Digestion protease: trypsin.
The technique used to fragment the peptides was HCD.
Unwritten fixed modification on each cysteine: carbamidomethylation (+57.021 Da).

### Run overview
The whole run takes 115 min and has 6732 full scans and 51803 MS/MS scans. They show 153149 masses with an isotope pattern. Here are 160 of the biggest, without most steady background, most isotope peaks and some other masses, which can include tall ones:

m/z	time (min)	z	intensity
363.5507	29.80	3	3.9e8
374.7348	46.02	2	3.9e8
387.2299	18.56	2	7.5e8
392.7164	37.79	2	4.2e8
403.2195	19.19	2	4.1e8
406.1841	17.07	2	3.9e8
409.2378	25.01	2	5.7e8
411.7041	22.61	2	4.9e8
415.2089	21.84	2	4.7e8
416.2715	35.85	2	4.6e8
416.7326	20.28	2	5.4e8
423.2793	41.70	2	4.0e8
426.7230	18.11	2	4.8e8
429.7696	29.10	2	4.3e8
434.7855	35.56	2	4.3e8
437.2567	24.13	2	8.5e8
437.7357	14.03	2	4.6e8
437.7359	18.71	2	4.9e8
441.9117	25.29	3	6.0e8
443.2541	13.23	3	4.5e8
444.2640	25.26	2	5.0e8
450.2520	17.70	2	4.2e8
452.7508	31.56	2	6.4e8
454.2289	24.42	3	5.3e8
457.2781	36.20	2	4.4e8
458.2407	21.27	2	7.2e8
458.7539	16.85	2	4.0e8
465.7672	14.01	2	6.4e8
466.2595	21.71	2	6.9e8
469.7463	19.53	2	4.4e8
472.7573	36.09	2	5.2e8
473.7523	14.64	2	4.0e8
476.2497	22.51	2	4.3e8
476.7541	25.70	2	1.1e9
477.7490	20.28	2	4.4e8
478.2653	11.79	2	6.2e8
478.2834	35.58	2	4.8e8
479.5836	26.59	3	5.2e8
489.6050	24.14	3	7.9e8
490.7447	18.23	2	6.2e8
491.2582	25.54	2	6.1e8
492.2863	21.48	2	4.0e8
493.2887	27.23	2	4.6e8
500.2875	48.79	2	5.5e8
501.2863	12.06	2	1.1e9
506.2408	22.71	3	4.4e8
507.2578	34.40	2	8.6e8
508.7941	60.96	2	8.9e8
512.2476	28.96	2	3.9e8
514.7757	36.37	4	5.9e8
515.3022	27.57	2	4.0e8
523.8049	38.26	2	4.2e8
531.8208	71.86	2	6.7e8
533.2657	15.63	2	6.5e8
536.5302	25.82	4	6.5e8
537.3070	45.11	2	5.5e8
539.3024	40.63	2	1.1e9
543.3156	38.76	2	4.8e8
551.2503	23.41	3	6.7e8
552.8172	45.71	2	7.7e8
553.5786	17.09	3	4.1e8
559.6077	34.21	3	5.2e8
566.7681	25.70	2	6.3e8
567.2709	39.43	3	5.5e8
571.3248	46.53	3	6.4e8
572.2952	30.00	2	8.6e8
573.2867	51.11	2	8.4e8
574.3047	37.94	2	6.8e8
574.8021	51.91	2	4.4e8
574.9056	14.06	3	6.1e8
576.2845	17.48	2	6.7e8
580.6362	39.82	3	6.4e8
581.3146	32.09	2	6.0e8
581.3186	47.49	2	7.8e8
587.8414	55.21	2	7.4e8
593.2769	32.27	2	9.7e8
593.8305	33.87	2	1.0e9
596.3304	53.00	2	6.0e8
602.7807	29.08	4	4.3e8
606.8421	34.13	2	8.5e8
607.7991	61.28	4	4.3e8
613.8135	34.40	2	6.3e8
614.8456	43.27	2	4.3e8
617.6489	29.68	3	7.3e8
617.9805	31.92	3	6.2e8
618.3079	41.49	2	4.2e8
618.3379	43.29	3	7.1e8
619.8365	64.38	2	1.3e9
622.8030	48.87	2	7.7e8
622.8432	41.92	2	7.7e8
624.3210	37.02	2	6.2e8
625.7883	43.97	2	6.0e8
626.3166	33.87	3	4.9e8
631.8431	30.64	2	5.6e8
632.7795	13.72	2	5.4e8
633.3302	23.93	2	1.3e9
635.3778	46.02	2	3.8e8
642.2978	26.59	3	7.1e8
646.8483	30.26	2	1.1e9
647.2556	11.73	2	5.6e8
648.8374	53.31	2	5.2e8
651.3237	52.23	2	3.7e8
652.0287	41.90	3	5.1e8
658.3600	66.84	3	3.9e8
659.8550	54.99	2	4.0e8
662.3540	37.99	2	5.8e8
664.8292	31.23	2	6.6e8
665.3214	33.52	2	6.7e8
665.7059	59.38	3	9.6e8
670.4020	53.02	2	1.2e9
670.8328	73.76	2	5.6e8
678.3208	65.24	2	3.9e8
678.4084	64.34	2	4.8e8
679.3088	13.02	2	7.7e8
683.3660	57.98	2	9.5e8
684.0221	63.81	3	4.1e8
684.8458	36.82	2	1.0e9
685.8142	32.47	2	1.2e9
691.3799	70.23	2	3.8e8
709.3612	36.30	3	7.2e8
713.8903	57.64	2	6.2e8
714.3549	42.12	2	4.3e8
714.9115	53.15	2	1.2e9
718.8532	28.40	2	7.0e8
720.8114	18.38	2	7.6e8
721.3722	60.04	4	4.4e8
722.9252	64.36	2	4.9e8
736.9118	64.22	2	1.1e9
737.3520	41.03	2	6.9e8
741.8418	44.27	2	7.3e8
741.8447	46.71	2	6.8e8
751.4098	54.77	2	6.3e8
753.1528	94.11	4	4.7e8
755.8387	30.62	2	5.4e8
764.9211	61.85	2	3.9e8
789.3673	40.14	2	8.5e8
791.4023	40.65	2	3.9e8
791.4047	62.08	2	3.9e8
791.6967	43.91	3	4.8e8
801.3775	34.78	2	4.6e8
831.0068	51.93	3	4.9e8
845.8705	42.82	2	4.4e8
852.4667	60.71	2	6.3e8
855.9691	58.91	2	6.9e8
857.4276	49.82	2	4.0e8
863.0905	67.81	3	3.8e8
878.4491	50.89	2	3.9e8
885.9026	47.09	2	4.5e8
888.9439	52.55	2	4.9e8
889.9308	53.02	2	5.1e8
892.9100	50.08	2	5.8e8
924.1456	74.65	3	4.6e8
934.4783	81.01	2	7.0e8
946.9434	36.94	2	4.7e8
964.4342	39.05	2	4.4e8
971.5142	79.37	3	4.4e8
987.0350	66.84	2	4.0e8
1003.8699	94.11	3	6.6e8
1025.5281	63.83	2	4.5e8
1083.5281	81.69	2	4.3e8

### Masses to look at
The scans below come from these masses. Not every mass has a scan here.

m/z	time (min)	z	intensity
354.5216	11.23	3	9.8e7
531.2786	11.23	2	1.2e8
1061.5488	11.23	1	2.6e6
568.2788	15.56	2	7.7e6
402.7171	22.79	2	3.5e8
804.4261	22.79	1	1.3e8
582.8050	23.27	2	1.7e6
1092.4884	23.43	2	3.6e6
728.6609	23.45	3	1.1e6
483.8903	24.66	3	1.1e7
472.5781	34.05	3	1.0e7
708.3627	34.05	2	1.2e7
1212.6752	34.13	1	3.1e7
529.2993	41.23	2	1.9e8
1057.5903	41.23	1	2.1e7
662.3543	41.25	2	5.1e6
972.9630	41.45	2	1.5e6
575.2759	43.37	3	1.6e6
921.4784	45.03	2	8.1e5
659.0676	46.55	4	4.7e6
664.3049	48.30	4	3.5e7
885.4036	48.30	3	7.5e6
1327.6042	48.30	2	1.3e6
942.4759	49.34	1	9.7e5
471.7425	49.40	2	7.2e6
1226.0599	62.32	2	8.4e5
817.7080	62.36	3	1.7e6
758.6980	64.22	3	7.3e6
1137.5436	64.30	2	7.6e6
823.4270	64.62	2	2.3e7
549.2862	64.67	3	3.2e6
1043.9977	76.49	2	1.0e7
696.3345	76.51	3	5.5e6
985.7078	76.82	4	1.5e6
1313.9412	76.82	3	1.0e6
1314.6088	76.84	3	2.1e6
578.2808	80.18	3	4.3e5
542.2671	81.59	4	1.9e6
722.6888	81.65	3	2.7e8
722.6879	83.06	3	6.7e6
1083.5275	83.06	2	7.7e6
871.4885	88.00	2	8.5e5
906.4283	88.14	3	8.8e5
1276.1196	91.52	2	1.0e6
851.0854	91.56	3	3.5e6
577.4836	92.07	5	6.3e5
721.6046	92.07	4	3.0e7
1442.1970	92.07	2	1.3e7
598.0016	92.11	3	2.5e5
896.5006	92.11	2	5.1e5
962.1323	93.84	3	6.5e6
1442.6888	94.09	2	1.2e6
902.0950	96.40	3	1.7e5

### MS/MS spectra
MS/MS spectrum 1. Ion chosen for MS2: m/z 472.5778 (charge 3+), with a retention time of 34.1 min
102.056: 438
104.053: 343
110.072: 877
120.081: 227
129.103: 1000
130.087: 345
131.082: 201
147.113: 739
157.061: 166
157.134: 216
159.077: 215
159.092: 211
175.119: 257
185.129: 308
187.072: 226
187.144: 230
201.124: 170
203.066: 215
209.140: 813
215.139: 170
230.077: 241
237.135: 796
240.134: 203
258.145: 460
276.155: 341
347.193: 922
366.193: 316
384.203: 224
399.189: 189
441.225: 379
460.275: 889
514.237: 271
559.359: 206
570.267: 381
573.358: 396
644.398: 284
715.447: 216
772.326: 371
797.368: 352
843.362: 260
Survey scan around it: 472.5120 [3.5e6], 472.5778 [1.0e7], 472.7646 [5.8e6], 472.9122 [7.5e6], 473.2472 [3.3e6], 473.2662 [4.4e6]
Marked peaks: Imm-E 102.056, Imm-H 110.072, Imm-F 120.081, y1-H2O 129.103, y1-NH3 130.087, y1 147.113, AL-CO internal 157.134, GE-CO internal 159.077, AL internal 185.129, GE internal 187.072, SD internal 203.066, a2 209.140, b2 237.135, y2-H2O 258.145, y2 276.155, y3 347.193, b3-H2O 366.193, b3 384.203, b4 441.225, y4 460.275, b5 570.267, y5 573.358, y6 644.398, b7 772.326, b8 843.362
Possible sequences:
#1 HVFGESDALIAEK: 0.99

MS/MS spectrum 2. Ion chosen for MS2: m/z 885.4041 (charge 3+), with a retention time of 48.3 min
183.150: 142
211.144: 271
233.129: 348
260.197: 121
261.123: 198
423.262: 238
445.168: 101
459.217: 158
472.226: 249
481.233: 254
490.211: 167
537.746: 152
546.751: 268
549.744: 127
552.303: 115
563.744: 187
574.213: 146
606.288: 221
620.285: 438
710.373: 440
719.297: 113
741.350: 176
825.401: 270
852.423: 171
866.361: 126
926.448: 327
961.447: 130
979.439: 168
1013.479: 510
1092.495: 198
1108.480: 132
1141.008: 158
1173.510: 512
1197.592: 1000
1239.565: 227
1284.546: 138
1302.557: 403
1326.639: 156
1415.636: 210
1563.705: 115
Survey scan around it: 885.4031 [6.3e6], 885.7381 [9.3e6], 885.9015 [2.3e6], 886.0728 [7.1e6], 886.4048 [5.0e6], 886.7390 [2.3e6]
Marked peaks: a2 183.150, b2 211.144, PY-CO internal 233.129, y2 260.197, PY internal 261.123, y3 423.262, b8-H2O^2 472.226, b8^2 481.233, b9-H2O^2 537.746, b9^2 546.751, y4 552.303, b10^2 620.285, y6 710.373, PHDHTM internal 719.297, b12^2 741.350, y7 825.401, y8 926.448, b8 961.447, y9 1013.479, b9 1092.495, y19^2 1141.008, y10 1173.510, b10 1239.565, y11-H2O 1284.546, y11 1302.557, y12 1415.636
Possible sequences:
#1 IPYPHDHTMFLECSTDGTEYIK: 0.99
Apparently also in the isolation window: SDNQEPTFSFTNVER [z=2] - b4 445.168, b5 574.213, y7 852.423, y10 1197.592, y11 1326.639

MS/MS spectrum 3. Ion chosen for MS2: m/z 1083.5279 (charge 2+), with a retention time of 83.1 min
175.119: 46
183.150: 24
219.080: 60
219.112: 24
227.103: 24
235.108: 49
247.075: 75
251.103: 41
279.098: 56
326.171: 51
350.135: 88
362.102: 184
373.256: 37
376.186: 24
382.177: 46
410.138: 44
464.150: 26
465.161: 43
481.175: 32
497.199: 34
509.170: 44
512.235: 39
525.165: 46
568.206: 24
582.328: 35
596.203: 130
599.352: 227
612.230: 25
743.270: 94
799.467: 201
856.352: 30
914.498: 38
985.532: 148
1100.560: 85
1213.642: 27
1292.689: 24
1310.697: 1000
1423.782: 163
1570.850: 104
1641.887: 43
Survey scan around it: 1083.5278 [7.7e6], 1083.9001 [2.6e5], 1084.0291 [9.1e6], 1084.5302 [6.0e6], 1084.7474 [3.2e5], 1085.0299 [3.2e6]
Marked peaks: y1 175.119, a2 219.080, AF internal 219.112, PE internal 227.103, YA internal 235.108, b2 247.075, DY-CO internal 251.103, DY internal 279.098, PID internal 326.171, DYA internal 350.135, b3 362.102, y3 373.256, YAF internal 382.177, MDY internal 410.138, MDYA internal 481.175, PIDAD internal 512.235, b4 525.165, a5 568.206, y5-NH3 582.328, b5 596.203, y5 599.352, b6 743.270, y7 799.467, b7 856.352, y8 914.498, y9 985.532, y10 1100.560, y11 1213.642, y12-H2O 1292.689, y12 1310.697, y13 1423.782, y14 1570.850, y15 1641.887
Possible sequences:
#1 DMDYAFLPIDADSIPEVVR: 0.99

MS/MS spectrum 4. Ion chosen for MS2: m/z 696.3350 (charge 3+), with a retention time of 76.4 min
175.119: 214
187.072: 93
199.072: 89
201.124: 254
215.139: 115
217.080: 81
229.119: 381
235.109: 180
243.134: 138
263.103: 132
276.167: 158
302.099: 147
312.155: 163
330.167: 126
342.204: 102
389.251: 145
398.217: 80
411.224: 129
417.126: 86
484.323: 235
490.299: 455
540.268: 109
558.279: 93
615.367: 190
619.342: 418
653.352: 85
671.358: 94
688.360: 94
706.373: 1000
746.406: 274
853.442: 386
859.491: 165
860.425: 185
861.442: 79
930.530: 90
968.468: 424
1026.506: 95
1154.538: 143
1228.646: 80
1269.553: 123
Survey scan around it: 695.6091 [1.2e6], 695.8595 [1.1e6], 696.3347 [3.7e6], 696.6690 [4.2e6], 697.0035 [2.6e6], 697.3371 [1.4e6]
Marked peaks: y1 175.119, GE internal 187.072, ES-H2O internal 199.072, a2 201.124, TL internal 215.139, ES internal 217.080, b2 229.119, FS internal 235.109, EI internal 243.134, FD internal 263.103, y2 276.167, DGE internal 302.099, IES-H2O internal 312.155, IES internal 330.167, b3 342.204, y3 389.251, DGED internal 417.126, y4 490.299, b5-H2O 540.268, b5 558.279, y5 619.342, b6-H2O 653.352, b6 671.358, y6-H2O 688.360, y6 706.373, y7 853.442, y8 968.468, y10 1154.538, y11 1269.553
Possible sequences:
#1 VEIESLFDGEDFSETLTR: 0.99

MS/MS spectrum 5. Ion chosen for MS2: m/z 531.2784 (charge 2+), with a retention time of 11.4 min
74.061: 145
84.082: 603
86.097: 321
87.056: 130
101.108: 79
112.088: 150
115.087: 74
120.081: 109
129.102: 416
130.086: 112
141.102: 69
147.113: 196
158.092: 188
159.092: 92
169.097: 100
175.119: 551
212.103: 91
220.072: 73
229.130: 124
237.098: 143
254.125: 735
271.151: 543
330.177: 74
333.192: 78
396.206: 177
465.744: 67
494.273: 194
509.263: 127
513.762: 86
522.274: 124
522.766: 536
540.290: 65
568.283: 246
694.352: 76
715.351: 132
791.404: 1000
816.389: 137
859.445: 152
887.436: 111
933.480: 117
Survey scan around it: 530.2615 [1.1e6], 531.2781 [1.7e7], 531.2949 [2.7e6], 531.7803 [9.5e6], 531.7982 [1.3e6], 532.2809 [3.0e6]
Marked peaks: Imm-T 74.061, a1 87.056, Imm-R-NH3 112.088, Imm-F 120.081, PA-CO internal 141.102, y1-NH3 158.092, PA internal 169.097, y1 175.119, y2-NH3 229.130, b2-NH3 254.125, b2 271.151, y3-NH3 330.177, y7^2 396.206, y8-NH3^2 465.744, y4 494.273, precursor-H2O^2 522.274, precursor-NH3^2 522.766, a5 540.290, b5 568.283, y6 694.352, b6 715.351, y7 791.404, a8 859.445, b8 887.436
Possible sequences:
#1 NRPAEFTAR: 0.99

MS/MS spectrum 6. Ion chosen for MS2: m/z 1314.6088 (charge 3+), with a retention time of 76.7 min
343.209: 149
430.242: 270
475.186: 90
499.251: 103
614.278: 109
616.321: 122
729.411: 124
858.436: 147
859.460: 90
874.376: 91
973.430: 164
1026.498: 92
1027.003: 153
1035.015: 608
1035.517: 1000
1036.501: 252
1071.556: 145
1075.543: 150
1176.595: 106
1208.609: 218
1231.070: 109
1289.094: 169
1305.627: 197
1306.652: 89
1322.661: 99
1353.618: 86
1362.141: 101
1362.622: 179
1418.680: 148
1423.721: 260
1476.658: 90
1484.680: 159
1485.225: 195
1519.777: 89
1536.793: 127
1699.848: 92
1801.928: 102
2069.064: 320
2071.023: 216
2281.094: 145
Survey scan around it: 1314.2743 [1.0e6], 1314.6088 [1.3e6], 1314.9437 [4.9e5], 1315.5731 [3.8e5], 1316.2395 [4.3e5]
Marked peaks: y3 343.209, y4 430.242, b4 475.186, PTSNV internal 499.251, y5 616.321, y6 729.411, y7 858.436, b8 874.376, b9 973.430, y18-NH3^2 1026.498, y18-NH3^2+i 1027.003, y18^2 1035.015, y18^2+i 1035.517, y9 1071.556, y10 1208.609, y21^2 1231.070, y11-NH3 1305.627, y11 1322.661, y23-NH3^2 1353.618, y23^2 1362.141, y24^2 1418.680, y12 1423.721, y13-NH3 1519.777, y13 1536.793, y14 1699.848
Possible sequences:
#1 MLDDPTSNVMIFDNYDPGNTYITNHNVELWSPAR picked at isotope +2: 0.85
#2 MLDDPTSNVMIFDN[Deamidated]YDPGNTYITNHNVELWSPAR picked at isotope +1: 0.10
The extra dalton could be deamidation or an isotope peak.

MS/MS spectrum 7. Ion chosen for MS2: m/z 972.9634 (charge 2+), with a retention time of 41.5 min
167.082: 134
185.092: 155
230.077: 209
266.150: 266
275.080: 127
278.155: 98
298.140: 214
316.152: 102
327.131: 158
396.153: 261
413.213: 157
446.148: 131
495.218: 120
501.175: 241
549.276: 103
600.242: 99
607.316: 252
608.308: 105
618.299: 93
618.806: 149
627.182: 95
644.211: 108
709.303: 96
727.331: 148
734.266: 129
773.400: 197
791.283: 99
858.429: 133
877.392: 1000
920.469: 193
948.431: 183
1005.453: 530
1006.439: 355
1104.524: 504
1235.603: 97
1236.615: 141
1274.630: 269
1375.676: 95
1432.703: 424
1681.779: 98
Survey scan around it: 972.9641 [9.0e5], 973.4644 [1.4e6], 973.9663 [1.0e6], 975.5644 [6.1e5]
Marked peaks: PS-H2O internal 167.082, PS internal 185.092, b2 230.077, y2 278.155, b3 327.131, b4-H2O 396.153, b5-H2O 495.218, PACGD internal 501.175, y5 549.276, y6 709.303, y18^2 858.429, y8 877.392, y9 948.431, y10 1005.453, y11 1104.524, b14 1236.615, y13 1274.630, y14 1375.676, y15 1432.703
Possible sequences:
#1 NDPSVGTGIVGAPACGDVMK: 0.99

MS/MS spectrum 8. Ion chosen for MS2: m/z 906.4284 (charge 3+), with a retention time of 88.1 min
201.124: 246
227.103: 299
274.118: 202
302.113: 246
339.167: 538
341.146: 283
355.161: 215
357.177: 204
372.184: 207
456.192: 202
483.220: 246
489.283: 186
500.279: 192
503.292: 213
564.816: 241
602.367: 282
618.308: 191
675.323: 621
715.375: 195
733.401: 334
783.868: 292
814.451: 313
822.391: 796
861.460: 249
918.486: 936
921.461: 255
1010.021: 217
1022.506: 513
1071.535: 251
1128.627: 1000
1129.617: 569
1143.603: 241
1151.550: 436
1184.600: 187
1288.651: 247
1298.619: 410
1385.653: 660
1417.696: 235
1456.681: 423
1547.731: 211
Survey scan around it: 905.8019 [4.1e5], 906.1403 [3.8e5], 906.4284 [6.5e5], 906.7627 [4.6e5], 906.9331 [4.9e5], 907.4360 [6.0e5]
Marked peaks: a2 274.118, b2 302.113, PEQ internal 355.161, b4-H2O 456.192, PEQQ internal 483.220, y4 489.283, y10^2 564.816, y5 602.367, y6 733.401, y7 861.460, y8 918.486, y18^2 1071.535, y10 1128.627, y11 1288.651, y12 1417.696
Possible sequences:
#1 DWTATPEQQLEECPLGQMLNSLR picked at isotope +1: 0.80
#2 something unlisted: 0.20

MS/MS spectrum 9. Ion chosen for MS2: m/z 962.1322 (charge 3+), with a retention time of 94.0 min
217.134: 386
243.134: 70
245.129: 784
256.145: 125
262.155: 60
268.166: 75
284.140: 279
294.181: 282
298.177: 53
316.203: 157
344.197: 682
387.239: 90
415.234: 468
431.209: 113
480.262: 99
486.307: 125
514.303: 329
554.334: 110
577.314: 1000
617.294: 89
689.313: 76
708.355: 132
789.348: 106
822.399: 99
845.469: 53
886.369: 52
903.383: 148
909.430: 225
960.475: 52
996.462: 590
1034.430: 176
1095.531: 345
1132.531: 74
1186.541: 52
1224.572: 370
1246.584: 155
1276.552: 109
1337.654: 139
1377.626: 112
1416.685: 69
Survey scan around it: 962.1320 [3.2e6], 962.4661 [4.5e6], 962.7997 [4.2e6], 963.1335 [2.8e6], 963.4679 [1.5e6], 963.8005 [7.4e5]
Marked peaks: PF-CO internal 217.134, LE internal 243.134, PF internal 245.129, PW-CO internal 256.145, b3 268.166, PW internal 284.140, y2 294.181, PIS internal 298.177, VPF internal 344.197, a4 387.239, b4 415.234, PWF internal 431.209, y3 480.262, a5 486.307, b5 514.303, PFVPI internal 554.334, y4 577.314, PISGFN[Deamidated] internal 617.294, y5 708.355, y6 822.399, y7 909.430, y8 996.462, y9 1095.531, y10 1224.572, y11 1337.654, b14 1416.685
Possible sequences:
#1 AVPFVPISGFN[Deamidated]GDNMLEVSSNMPWFK: 0.75
#2 AVPFVPISGFNGDN[Deamidated]MLEVSSNMPWFK: 0.15
The site of the modification is ambiguous.

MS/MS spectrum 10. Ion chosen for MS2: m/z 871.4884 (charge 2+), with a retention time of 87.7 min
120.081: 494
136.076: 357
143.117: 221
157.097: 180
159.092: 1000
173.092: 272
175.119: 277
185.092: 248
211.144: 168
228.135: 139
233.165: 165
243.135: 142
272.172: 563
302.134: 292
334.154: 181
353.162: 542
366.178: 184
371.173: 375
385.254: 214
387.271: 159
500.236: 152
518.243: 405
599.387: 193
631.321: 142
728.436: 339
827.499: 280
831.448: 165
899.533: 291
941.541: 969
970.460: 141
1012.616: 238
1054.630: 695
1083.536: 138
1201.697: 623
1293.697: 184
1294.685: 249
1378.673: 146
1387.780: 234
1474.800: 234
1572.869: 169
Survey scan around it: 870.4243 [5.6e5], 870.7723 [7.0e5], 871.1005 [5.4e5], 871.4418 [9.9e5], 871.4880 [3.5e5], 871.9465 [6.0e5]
Marked peaks: Imm-F 120.081, a2 143.117, PS-CO internal 157.097, Imm-W 159.092, y1 175.119, PS internal 185.092, IP internal 211.144, IN internal 228.135, y2 272.172, WF internal 334.154, PSW-H2O internal 353.162, PSW internal 371.173, y3 385.254, PSWF internal 518.243, y5 599.387, PSWFI internal 631.321, y6 728.436, y7 827.499, y8 941.541, y9 1054.630, y10 1201.697, y11 1387.780, y12 1474.800
Possible sequences:
#1 AVPSWFINVETLIPR: 0.99

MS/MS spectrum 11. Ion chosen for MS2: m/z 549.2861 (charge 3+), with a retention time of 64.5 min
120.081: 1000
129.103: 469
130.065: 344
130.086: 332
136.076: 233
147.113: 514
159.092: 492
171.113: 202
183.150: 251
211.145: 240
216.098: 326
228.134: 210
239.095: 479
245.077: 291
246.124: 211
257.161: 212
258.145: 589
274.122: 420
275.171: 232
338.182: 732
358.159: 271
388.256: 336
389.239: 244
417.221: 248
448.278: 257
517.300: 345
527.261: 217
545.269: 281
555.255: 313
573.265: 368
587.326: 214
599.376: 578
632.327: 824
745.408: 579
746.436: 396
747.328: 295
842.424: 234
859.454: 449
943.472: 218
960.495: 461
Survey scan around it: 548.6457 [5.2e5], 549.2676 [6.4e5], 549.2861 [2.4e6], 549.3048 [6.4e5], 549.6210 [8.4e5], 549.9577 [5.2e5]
Marked peaks: y1-H2O 129.103, y1-NH3 130.086, y1 147.113, Imm-W 159.092, b2 171.113, TN internal 216.098, NL internal 228.134, DE internal 245.077, y2-H2O 257.161, y2-NH3 258.145, y2 275.171, LDE internal 358.159, y3 388.256, y4 517.300, a5 545.269, b5-H2O 555.255, b5 573.265, y5 632.327, y6 745.408, y7-NH3 842.424, y7 859.454, y8-NH3 943.472, y8 960.495
Possible sequences:
#1 IGESWITNLDELQK: 0.99

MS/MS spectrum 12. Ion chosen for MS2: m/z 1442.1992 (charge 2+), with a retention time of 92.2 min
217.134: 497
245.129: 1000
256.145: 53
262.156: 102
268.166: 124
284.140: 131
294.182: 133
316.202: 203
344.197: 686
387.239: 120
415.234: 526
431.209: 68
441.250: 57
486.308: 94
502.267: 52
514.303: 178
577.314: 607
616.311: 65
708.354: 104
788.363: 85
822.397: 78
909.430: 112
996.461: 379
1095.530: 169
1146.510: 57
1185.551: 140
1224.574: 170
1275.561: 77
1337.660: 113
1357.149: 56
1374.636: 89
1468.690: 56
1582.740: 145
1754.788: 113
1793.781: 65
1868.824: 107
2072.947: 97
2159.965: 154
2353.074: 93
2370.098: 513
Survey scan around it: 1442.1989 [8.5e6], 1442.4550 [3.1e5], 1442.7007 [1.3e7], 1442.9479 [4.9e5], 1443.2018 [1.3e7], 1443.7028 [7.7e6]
Marked peaks: PF-CO internal 217.134, PF internal 245.129, PW-CO internal 256.145, b3 268.166, PW internal 284.140, y2 294.182, VPF internal 344.197, a4 387.239, b4 415.234, PWF internal 431.209, PFVP internal 441.250, a5 486.308, PISGF internal 502.267, b5 514.303, y4 577.314, PISGFN internal 616.311, y5 708.354, y6 822.397, y7 909.430, y8 996.461, y9 1095.530, y21^2 1185.551, y10 1224.574, y11 1337.660, y24^2 1357.149, y12 1468.690, y13 1582.740, y15 1754.788, y16 1868.824, y19 2159.965, y21-NH3 2353.074, y21 2370.098
Possible sequences:
#1 AVPFVPISGFNGDNMLEVSSNMPWFK: 0.99

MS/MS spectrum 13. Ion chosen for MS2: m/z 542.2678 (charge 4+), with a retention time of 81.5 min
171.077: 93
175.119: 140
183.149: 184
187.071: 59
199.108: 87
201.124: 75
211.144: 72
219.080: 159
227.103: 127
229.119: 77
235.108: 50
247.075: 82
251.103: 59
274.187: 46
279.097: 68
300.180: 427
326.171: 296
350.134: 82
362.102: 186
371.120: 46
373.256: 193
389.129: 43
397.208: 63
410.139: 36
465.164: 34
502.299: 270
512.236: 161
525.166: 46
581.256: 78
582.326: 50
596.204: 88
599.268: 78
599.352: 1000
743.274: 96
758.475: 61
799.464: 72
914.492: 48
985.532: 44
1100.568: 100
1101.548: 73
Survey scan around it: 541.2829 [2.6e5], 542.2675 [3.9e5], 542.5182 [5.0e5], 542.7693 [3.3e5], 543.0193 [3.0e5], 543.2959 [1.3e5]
The same neutral mass as scan 3, in a different charge state, but 2 min earlier. Shared peaks include scan 3's b6, y1, y3, y5, y7, y8, y9 and y10.
Marked peaks: y1 175.119, LP-CO internal 183.149, DA internal 187.071, PE-CO internal 199.108, SI internal 201.124, LP internal 211.144, a2 219.080, PE internal 227.103, ID internal 229.119, YA internal 235.108, b2 247.075, DY-CO internal 251.103, y2 274.187, DY internal 279.097, y5^2 300.180, PID internal 326.171, DYA internal 350.134, b3 362.102, y3 373.256, DADS internal 389.129, PIDA internal 397.208, MDY internal 410.139, y4 502.299, PIDAD internal 512.236, b4 525.166, y5-NH3 582.326, b5 596.204, PIDADS internal 599.268, y5 599.352, b6 743.274, y7 799.464, y8 914.492, y9 985.532, y10 1100.568
Possible sequences:
#1 DMDYAFLPIDADSIPEVVR: 0.99

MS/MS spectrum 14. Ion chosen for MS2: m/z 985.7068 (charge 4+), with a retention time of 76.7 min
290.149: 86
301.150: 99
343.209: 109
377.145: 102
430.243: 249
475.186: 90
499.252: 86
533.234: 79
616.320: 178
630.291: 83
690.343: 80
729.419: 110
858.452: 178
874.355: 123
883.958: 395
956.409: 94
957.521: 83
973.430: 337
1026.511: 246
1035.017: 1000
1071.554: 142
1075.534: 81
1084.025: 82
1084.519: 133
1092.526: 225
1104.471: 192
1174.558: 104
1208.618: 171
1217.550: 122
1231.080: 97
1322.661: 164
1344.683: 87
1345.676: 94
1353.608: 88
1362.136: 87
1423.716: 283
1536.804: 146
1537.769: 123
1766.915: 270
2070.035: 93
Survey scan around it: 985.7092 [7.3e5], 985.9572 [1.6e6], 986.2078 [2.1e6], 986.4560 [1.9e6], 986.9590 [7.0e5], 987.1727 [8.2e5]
Marked peaks: SNV internal 301.150, y3 343.209, FDN internal 377.145, y4 430.243, b4 475.186, PTSNV internal 499.252, PGNTY internal 533.234, y5 616.320, PTSNVM internal 630.291, y18^3 690.343, y7 858.452, b8 874.355, b9-NH3 956.409, y8 957.521, b9 973.430, y18-NH3^2 1026.511, y18^2 1035.017, y9 1071.554, y19-NH3^2 1084.025, y19-NH3^2+i 1084.519, y19^2 1092.526, b10 1104.471, y10 1208.618, b11 1217.550, y21^2 1231.080, y11 1322.661, y23-NH3^2 1353.608, y23^2 1362.136, y12 1423.716, y13 1536.804
Possible sequences:
#1 MLDDPTSNVMIFDNYDPGNTYITNHNVELWSPAR: 0.99

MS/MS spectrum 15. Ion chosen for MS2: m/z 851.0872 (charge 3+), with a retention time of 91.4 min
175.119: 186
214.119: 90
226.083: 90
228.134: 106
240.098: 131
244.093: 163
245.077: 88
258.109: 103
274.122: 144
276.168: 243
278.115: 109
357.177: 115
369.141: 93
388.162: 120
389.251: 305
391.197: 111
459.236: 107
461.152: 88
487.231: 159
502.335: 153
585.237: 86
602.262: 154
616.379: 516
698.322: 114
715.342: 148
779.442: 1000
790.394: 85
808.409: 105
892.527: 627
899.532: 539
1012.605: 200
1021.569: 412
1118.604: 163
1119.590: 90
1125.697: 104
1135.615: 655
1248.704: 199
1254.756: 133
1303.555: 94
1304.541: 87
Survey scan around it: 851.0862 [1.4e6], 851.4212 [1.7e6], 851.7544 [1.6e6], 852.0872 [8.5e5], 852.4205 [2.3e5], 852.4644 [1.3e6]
Marked peaks: y1 175.119, NV internal 214.119, NE-H2O internal 226.083, LN internal 228.134, EQ-H2O internal 240.098, NE internal 244.093, DE internal 245.077, EQ internal 258.109, b2 274.122, y2 276.168, YN internal 278.115, LNE internal 357.177, b3 388.162, y3 389.251, LYN internal 391.197, a4 459.236, SDEE internal 461.152, b4 487.231, y4 502.335, b5-NH3 585.237, b5 602.262, y5 616.379, b6-NH3 698.322, b6 715.342, y6 779.442, y7 892.527, y8 1021.569, y9 1135.615, y10 1248.704, b11 1303.555
Possible sequences:
#1 WSNVDLSDEEQLNELYNLLTR: 0.99

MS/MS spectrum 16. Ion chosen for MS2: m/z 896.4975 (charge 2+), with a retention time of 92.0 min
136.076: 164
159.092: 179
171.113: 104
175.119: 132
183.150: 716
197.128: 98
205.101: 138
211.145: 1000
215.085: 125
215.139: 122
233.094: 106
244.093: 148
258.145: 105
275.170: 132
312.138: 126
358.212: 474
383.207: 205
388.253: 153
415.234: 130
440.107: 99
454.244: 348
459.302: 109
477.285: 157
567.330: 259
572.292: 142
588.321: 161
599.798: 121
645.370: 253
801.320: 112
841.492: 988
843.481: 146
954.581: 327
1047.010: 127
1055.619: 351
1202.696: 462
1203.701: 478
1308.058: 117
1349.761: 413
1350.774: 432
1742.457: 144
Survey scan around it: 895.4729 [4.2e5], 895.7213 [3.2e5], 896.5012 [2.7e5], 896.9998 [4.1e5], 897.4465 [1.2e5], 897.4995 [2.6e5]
Marked peaks: Imm-W 159.092, a2 205.101, b2-H2O 215.085, b2 233.094, y2-NH3 258.145, y2 275.170, b3-H2O 312.138, PLF internal 358.212, PVW internal 383.207, y3 388.253, PVWA internal 454.244, PVWAL internal 567.330, b5-H2O 572.292, y5 645.370, y7 841.492, y8 954.581, y9 1055.619, y10 1202.696, y10+i 1203.701, y11 1349.761, y11+i 1350.774
Possible sequences:
#1 MTPLFFTLPVWALQK: 0.99

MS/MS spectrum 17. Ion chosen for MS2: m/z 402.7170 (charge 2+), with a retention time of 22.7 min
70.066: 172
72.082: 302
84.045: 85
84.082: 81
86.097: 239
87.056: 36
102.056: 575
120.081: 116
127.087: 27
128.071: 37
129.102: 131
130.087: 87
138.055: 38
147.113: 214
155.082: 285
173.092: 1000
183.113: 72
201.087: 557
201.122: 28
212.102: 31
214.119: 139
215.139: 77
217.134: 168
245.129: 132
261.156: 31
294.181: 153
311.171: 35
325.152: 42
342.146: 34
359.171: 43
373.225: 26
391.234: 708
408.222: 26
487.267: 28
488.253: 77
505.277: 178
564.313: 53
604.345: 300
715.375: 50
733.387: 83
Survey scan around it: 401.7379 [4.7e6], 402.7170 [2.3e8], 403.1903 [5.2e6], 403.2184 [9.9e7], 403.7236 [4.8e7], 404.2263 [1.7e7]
Marked peaks: Imm-P 70.066, Imm-V 72.082, Imm-E-H2O 84.045, Imm-K-NH3 84.082, Imm-N 87.056, Imm-E 102.056, Imm-F 120.081, y1-H2O 129.102, y1-NH3 130.087, y1 147.113, a2 173.092, b2 201.087, NP internal 212.102, VN internal 214.119, PF-CO internal 217.134, PF internal 245.129, y2 294.181, VNP internal 311.171, NPF internal 359.171, y3-H2O 373.225, y3 391.234, y4-H2O 487.267, y4-NH3 488.253, y4 505.277, y5 604.345, y6-H2O 715.375, y6 733.387
Possible sequences:
#1 AEVNPFK: 0.99

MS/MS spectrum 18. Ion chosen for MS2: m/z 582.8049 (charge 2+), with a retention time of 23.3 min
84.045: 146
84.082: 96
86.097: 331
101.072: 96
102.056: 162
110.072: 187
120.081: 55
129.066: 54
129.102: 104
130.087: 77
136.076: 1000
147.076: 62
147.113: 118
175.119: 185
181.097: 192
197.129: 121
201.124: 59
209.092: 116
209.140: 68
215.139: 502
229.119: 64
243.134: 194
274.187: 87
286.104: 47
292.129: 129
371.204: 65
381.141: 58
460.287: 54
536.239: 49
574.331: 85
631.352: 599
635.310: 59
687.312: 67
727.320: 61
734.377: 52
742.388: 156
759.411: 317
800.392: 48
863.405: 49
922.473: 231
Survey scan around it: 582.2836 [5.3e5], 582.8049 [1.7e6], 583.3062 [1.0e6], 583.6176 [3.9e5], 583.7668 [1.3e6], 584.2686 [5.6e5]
Marked peaks: Imm-E-H2O 84.045, Imm-L/I 86.097, Imm-Q 101.072, a1 102.056, Imm-Y 136.076, y1 175.119, a2 215.139, b2 243.134, y2 274.187, YQ internal 292.129, y7-H2O^2 371.204, y4 460.287, y5 574.331, y6 631.352, b6-H2O 687.312, y7-NH3 742.388, y7 759.411, y8 922.473
Possible sequences:
#1 ELYQGNSVVR: 0.99

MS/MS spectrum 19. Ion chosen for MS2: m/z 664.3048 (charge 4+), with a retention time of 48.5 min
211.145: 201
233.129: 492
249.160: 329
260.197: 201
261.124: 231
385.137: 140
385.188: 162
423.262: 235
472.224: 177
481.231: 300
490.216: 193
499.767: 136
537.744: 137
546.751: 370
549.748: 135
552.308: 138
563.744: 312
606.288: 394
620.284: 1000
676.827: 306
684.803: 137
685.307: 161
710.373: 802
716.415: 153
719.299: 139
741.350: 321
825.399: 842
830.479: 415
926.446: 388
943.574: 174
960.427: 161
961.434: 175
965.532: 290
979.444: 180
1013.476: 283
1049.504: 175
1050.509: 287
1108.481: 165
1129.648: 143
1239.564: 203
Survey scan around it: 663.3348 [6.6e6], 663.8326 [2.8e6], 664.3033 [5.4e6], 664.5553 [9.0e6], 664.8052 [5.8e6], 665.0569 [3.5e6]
The same neutral mass as scan 2, in a different charge state and at about the same time. Recurring here: that scan's b12^2, y2, y3, y4, y6, y7, y8 and y9.
Marked peaks: b2 211.145, PY-CO internal 233.129, y2 260.197, PY internal 261.124, y3 423.262, b8-H2O^2 472.224, b8^2 481.231, b9-H2O^2 537.744, b9^2 546.751, y4 552.308, b10^2 620.284, b11^2 676.827, y6 710.373, PHDHTM internal 719.299, b12^2 741.350, y7 825.399, y8 926.446, y9 1013.476, b10 1239.564
Possible sequences:
#1 IPYPHDHTMFLECSTDGTEYIK: 0.99

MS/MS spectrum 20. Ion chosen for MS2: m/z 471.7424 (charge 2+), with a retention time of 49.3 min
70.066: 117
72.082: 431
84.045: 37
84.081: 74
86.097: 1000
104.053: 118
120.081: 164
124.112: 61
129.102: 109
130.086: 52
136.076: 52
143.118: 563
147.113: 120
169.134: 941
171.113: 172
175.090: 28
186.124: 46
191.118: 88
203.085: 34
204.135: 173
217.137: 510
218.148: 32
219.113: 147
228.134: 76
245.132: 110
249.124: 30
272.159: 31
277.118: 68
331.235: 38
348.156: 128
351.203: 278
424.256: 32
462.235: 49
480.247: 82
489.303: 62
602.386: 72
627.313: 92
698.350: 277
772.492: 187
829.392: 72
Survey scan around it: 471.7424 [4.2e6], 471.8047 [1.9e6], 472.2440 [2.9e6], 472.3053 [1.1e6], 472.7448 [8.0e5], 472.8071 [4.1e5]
Marked peaks: Imm-E-H2O 84.045, Imm-K-NH3 84.081, Imm-L/I 86.097, Imm-M 104.053, Imm-F 120.081, y1-H2O 129.102, y1-NH3 130.086, y1 147.113, MA-CO internal 175.090, y2-H2O 186.124, AF-CO internal 191.118, MA internal 203.085, y2 204.135, a2 217.137, AF internal 219.113, b2 245.132, FE-CO internal 249.124, FE internal 277.118, AFE internal 348.156, y3 351.203, y4-H2O 462.235, y4 480.247, y5 627.313, y6 698.350, y7 829.392
Possible sequences:
#1 LMAFEFGK: 0.99
Apparently also in the isolation window: AVGLLSALAK [z=2] - b2 171.113, y2 218.148, b3 228.134, y3 331.235, y5 489.303, y6 602.386, y8 772.492

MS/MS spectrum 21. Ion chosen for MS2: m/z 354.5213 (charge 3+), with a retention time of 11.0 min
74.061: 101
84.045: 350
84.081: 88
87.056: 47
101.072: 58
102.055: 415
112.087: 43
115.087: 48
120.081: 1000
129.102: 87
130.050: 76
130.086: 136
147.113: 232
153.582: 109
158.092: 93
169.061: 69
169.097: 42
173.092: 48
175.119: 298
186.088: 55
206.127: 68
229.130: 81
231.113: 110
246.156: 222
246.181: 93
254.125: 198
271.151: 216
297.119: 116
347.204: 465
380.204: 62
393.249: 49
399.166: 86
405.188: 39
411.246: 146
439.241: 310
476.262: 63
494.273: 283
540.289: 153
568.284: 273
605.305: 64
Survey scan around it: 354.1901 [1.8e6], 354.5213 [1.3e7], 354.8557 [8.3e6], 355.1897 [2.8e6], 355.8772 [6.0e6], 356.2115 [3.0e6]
Same neutral mass as scan 5, in a different charge state and at about the same time. The peaks in common include that scan's b2, b5, y1 and y4.
Marked peaks: Imm-T 74.061, Imm-E-H2O 84.045, a1 87.056, Imm-E 102.055, Imm-R-NH3 112.087, Imm-F 120.081, y1-NH3 158.092, PA internal 169.097, TA internal 173.092, y1 175.119, y2-NH3 229.130, y2 246.156, b2-NH3 254.125, b2 271.151, y3 347.204, a4 411.246, b4 439.241, y4-H2O 476.262, y4 494.273, a5 540.289, b5 568.284, y5-H2O 605.305
Possible sequences:
#1 NRPAEFTAR: 0.99

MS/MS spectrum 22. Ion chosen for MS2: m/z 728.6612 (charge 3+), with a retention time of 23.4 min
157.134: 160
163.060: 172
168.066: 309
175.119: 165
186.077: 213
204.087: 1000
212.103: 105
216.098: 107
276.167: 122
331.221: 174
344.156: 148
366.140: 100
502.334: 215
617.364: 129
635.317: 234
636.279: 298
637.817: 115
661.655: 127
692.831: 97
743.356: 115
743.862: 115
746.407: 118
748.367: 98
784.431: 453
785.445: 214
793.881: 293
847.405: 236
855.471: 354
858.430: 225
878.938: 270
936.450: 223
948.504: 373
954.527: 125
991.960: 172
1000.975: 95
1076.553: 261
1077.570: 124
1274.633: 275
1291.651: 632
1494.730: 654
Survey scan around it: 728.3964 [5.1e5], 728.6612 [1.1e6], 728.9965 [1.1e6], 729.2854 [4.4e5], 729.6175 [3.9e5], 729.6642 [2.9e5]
Marked peaks: HexNAc-2H2O 168.066, y1 175.119, HexNAc-H2O 186.077, HexNAc 204.087, b2 216.098, y2 276.167, b3 344.156, HexHexNAc 366.140, y4 502.334, y5 617.364, y6 746.407, y8 948.504, y9 1076.553, Y0 1291.651, Y1 1494.730
Possible sequences:
#1 TN[Glycan:HexNAc2Hex3]QTTEDLLTR: 0.90

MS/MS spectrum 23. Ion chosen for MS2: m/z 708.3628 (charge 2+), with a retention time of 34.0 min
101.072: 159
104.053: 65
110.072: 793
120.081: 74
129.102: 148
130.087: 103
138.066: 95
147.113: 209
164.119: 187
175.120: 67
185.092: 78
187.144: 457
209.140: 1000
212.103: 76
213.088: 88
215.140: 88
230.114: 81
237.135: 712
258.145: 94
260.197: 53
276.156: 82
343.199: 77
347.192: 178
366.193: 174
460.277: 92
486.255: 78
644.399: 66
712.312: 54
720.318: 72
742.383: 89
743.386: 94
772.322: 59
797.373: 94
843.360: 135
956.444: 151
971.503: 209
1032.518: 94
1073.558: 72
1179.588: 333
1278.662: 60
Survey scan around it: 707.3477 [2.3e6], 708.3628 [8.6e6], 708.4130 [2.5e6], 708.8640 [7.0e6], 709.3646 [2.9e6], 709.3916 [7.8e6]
Same neutral mass as scan 1, in a different charge state and at about the same time. Shared peaks include that scan's b2, b7, b8, y1, y2, y3, y4 and y6.
Marked peaks: Imm-H 110.072, Imm-F 120.081, y1-H2O 129.102, y1-NH3 130.087, y1 147.113, a2 209.140, b2 237.135, y2-H2O 258.145, y2 276.156, y3 347.192, b3-H2O 366.193, y4 460.277, y6 644.399, b7 772.322, b8 843.360, b9 956.444, y10 1032.518, y11 1179.588, y12 1278.662
Possible sequences:
#1 HVFGESDALIAEK: 0.99

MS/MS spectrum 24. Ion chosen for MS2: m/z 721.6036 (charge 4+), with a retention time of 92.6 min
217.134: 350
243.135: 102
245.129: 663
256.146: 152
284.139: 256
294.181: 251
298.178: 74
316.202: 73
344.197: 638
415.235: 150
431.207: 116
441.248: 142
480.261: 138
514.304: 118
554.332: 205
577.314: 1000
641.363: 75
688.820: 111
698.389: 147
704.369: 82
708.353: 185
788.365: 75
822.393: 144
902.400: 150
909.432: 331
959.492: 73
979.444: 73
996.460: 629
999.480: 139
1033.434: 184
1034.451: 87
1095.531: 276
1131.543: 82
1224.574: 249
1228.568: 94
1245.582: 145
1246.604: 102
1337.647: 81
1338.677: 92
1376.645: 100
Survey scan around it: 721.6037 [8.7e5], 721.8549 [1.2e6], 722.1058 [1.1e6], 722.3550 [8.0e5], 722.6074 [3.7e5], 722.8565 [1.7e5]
Same neutral mass as scan 12, at another charge and at about the same time. Recurring here: that scan's y4, y5, y6, y7, y8, y9, y10 and y11.
Marked peaks: PF-CO internal 217.134, LE internal 243.135, PF internal 245.129, PW-CO internal 256.146, PW internal 284.139, y2 294.181, PIS internal 298.178, VPF internal 344.197, b4 415.235, PWF internal 431.207, PFVP internal 441.248, y3 480.261, b5 514.304, PFVPI internal 554.332, y4 577.314, PFVPIS internal 641.363, y5 708.353, y6 822.393, y7 909.432, y8-NH3 979.444, y8 996.460, y9 1095.531, y10 1224.574, y11 1337.647
Possible sequences:
#1 AVPFVPISGFNGDNMLEVSSNMPWFK: 0.90

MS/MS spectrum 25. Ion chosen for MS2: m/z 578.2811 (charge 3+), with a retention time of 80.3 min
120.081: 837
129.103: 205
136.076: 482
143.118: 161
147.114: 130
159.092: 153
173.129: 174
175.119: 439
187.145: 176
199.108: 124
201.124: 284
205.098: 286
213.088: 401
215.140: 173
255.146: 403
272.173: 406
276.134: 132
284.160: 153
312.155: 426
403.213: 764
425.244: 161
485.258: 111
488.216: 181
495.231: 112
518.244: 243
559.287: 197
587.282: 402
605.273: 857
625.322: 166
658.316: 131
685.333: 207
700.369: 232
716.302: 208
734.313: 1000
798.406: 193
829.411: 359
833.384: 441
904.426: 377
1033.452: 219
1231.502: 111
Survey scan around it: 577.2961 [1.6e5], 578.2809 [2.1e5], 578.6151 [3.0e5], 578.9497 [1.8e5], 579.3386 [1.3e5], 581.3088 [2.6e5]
Marked peaks: Imm-F 120.081, y1 175.119, b2 205.098, PD internal 213.088, y2-NH3 255.146, y2 272.173, b3 276.134, PDV internal 312.155, y3 403.213, b5 488.216, y4 518.244, a6 559.287, b6 587.282, y5 605.273, PDVIEA internal 625.322, b7 700.369, y6-H2O 716.302, y6 734.313, b8 829.411, y7 833.384, y8 904.426
Possible sequences:
#1 FGAPDVIEAVESDMPR: 0.99

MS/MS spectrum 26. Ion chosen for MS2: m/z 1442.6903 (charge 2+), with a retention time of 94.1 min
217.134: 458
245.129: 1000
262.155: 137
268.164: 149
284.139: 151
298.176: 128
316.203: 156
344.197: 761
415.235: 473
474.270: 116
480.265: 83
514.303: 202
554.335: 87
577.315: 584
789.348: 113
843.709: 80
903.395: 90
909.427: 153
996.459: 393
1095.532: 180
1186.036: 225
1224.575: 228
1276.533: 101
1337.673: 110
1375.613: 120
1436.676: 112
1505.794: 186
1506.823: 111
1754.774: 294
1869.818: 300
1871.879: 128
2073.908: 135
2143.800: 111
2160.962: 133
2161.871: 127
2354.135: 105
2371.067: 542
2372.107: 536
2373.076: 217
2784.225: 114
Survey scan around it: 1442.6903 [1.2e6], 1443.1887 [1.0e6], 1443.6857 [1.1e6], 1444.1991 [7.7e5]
Against scan 24, the neutral mass is about 0.98 Da heavier. The peaks in common include that scan's b5, y3, y4, y7, y8, y9, y10 and y11.
Marked peaks: PF-CO internal 217.134, PF internal 245.129, b3 268.164, PW internal 284.139, PIS internal 298.176, VPF internal 344.197, b4 415.235, y3 480.265, b5 514.303, PFVPI internal 554.335, y4 577.315, y7 909.427, y8 996.459, y9 1095.532, y21^2 1186.036, y10 1224.575, y11 1337.673, y15 1754.774, y16 1869.818, b18-NH3 1871.879, y18 2073.908, y19 2160.962, y21 2371.067
Possible sequences:
#1 AVPFVPISGFN[Deamidated]GDNMLEVSSNMPWFK: 0.95

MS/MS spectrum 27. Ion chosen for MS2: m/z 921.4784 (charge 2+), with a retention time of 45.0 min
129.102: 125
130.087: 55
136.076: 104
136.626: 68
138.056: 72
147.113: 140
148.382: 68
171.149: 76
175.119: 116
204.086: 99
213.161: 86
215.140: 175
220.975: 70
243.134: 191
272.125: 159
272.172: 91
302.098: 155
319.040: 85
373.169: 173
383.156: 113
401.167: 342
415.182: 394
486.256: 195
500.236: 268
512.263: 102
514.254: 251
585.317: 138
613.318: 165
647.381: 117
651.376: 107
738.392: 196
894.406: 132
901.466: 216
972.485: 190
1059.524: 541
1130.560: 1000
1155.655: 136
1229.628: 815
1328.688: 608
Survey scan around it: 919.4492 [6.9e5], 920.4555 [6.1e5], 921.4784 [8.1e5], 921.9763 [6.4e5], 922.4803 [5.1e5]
Marked peaks: Imm-Y 136.076, y1 175.119, a2 215.140, b2 243.134, GDV internal 272.125, y2 272.172, EGD internal 302.098, EGDV internal 401.167, b4 415.182, a5 486.256, b5 514.254, b6 613.318, y6 738.392, y7 901.466, y8 972.485, y9 1059.524, y10 1130.560, y11 1229.628, y12 1328.688
Possible sequences:
#1 IEGDVVVASAYSHELPR: 0.99

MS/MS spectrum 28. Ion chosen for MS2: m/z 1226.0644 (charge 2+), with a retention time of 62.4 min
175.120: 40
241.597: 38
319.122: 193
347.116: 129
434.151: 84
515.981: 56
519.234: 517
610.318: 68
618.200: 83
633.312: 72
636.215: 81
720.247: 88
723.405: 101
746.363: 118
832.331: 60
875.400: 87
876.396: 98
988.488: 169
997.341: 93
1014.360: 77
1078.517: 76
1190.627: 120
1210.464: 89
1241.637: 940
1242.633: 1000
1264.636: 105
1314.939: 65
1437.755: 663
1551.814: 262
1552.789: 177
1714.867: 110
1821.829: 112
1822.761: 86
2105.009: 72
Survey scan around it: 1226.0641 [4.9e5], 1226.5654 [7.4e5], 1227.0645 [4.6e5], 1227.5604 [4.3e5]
Marked peaks: y1 175.120, a2 319.122, b2 347.116, b3 434.151, y4 519.234, PGVIEN internal 610.318, b5-H2O 618.200, b5 636.215, y6 746.363, y7 875.400, y8 988.488, b8-NH3 997.341, b8 1014.360, b10 1210.464, y11 1241.637, y11+i 1242.633, y13 1437.755, y14 1551.814, y15 1714.867, y19 2105.009
Possible sequences:
#1 CWSSDTYNPVPGVIENIPSCR: 0.99

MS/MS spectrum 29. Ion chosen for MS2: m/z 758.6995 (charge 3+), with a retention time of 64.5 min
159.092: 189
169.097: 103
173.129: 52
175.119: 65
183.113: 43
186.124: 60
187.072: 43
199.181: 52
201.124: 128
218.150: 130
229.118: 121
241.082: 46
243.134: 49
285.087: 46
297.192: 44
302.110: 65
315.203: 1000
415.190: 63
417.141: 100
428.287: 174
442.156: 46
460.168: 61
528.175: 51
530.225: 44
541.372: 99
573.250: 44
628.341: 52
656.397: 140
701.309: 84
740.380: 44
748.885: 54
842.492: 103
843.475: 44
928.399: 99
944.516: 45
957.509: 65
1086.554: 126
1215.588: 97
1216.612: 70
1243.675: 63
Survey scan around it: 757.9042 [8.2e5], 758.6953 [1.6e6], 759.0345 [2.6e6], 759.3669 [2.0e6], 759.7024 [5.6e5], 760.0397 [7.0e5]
Marked peaks: Imm-W 159.092, PA internal 169.097, GE internal 187.072, a2 201.124, y2 218.150, b2 229.118, LE internal 243.134, y3-H2O 297.192, y3 315.203, DWD internal 417.141, y4 428.287, DWDL internal 530.225, y5 541.372, b6 573.250, y6 656.397, b7 701.309, b10-H2O 928.399, y8 957.509, y9 1086.554, y10 1215.588
Possible sequences:
#1 IDGESAQTGSLEEDWDLLPAK: 0.99

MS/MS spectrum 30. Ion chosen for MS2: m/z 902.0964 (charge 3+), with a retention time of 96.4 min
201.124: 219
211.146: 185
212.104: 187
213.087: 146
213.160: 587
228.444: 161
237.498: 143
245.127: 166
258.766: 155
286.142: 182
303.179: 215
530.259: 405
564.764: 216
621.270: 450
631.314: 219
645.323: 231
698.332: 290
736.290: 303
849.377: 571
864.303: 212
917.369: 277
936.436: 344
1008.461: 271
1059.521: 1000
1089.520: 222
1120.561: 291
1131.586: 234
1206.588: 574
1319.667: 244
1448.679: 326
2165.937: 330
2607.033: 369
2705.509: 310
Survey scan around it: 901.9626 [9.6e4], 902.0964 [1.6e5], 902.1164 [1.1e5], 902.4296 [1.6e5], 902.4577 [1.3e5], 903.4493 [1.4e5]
Marked peaks: PL internal 211.146, b2 213.160, FP internal 245.127, LDG internal 286.142, y9^2 530.259, y5 621.270, y6 736.290, y7 849.377, y9 1059.521, y10 1206.588, y11 1319.667
Possible sequences:
#1 LVDGCYSFWQGAIFPLLDGEMER picked at isotope +1: 0.90

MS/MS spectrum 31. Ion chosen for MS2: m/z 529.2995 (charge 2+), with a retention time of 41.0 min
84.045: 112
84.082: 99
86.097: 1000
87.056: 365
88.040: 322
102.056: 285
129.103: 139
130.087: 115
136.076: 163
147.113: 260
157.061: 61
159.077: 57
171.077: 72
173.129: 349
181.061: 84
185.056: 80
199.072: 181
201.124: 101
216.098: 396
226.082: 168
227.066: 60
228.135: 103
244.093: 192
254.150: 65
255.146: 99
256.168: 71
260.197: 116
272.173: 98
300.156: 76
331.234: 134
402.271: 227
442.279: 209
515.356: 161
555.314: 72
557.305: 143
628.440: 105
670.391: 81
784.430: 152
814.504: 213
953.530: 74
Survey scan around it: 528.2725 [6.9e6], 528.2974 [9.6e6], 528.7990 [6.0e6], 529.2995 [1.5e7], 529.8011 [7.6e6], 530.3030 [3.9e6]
Marked peaks: Imm-E-H2O 84.045, Imm-K-NH3 84.082, Imm-L/I 86.097, a1 87.056, Imm-E 102.056, y1-H2O 129.103, y1-NH3 130.087, y1 147.113, a2 216.098, b2-H2O 226.082, b2-NH3 227.066, b2 244.093, y2 260.197, GEL internal 300.156, y3 331.234, y4 402.271, y5 515.356, y6 628.440, y8 814.504
Possible sequences:
#1 NEGELIAALK: 0.99

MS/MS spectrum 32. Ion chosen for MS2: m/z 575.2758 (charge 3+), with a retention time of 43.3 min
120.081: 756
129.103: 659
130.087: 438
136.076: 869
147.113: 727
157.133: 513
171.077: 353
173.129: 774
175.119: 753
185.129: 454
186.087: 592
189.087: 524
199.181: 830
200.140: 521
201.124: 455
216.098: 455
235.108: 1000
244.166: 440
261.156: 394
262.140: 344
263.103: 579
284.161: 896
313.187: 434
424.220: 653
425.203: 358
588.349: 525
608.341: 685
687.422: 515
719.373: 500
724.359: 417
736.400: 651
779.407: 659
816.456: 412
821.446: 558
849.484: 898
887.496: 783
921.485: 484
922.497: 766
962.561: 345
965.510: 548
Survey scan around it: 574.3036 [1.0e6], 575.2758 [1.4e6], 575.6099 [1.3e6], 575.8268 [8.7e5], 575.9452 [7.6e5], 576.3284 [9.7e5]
Marked peaks: y1-H2O 129.103, y1-NH3 130.087, Imm-Y 136.076, y1 147.113, a2 173.129, b2 201.124, y2 262.140, y3 425.203
Possible sequences:
#1 ISSNTSCIHWLYDK: 0.90
Apparently also in the isolation window: STIIQAIYNK [z=2] - b2 189.087, y2 261.156, y3 424.220, y5 608.341, y6 736.400, y7 849.484, y8 962.561

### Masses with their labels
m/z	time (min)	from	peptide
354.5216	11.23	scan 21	NRPAEFTAR
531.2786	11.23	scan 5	NRPAEFTAR
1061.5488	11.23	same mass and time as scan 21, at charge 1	NRPAEFTAR
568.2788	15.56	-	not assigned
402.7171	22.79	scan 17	AEVNPFK
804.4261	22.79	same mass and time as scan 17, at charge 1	AEVNPFK
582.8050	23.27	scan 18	ELYQGNSVVR
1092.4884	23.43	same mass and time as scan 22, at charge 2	TN[Glycan:HexNAc2Hex3]QTTEDLLTR
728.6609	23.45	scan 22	TN[Glycan:HexNAc2Hex3]QTTEDLLTR
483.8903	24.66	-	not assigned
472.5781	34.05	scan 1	HVFGESDALIAEK
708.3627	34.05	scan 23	HVFGESDALIAEK
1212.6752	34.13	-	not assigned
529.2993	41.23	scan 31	NEGELIAALK
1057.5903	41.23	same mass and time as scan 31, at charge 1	NEGELIAALK
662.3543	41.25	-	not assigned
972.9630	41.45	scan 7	NDPSVGTGIVGAPACGDVMK
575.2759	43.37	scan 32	ISSNTSCIHWLYDK
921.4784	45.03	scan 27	IEGDVVVASAYSHELPR
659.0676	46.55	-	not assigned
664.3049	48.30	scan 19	IPYPHDHTMFLECSTDGTEYIK
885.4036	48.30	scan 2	IPYPHDHTMFLECSTDGTEYIK
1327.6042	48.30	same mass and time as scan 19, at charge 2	IPYPHDHTMFLECSTDGTEYIK
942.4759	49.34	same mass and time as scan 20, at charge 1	LMAFEFGK
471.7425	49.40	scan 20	LMAFEFGK
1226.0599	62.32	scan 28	CWSSDTYNPVPGVIENIPSCR
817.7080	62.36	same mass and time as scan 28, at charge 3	CWSSDTYNPVPGVIENIPSCR
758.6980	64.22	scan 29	IDGESAQTGSLEEDWDLLPAK
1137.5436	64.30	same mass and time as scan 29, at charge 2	IDGESAQTGSLEEDWDLLPAK
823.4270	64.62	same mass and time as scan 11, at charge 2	IGESWITNLDELQK
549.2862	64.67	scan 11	IGESWITNLDELQK
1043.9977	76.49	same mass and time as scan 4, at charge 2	VEIESLFDGEDFSETLTR
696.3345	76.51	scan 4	VEIESLFDGEDFSETLTR
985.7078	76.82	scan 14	MLDDPTSNVMIFDNYDPGNTYITNHNVELWSPAR
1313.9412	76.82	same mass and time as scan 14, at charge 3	MLDDPTSNVMIFDNYDPGNTYITNHNVELWSPAR
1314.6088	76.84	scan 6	MLDDPTSNVMIFDNYDPGNTYITNHNVELWSPAR picked at isotope +2
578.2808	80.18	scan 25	FGAPDVIEAVESDMPR
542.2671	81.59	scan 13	DMDYAFLPIDADSIPEVVR
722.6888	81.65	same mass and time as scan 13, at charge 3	DMDYAFLPIDADSIPEVVR
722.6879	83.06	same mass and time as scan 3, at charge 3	DMDYAFLPIDADSIPEVVR
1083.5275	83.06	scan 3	DMDYAFLPIDADSIPEVVR
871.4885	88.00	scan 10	AVPSWFINVETLIPR
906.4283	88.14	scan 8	DWTATPEQQLEECPLGQMLNSLR picked at isotope +1 (uncertain)
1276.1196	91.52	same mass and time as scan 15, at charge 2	WSNVDLSDEEQLNELYNLLTR
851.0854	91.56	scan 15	WSNVDLSDEEQLNELYNLLTR
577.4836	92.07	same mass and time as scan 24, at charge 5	AVPFVPISGFNGDNMLEVSSNMPWFK
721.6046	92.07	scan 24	AVPFVPISGFNGDNMLEVSSNMPWFK
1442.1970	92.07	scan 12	AVPFVPISGFNGDNMLEVSSNMPWFK
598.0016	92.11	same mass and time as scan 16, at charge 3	MTPLFFTLPVWALQK
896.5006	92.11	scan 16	MTPLFFTLPVWALQK
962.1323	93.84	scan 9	AVPFVPISGFN[Deamidated]GDNMLEVSSNMPWFK (site uncertain)
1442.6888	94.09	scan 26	AVPFVPISGFN[Deamidated]GDNMLEVSSNMPWFK
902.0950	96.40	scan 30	LVDGCYSFWQGAIFPLLDGEMER picked at isotope +1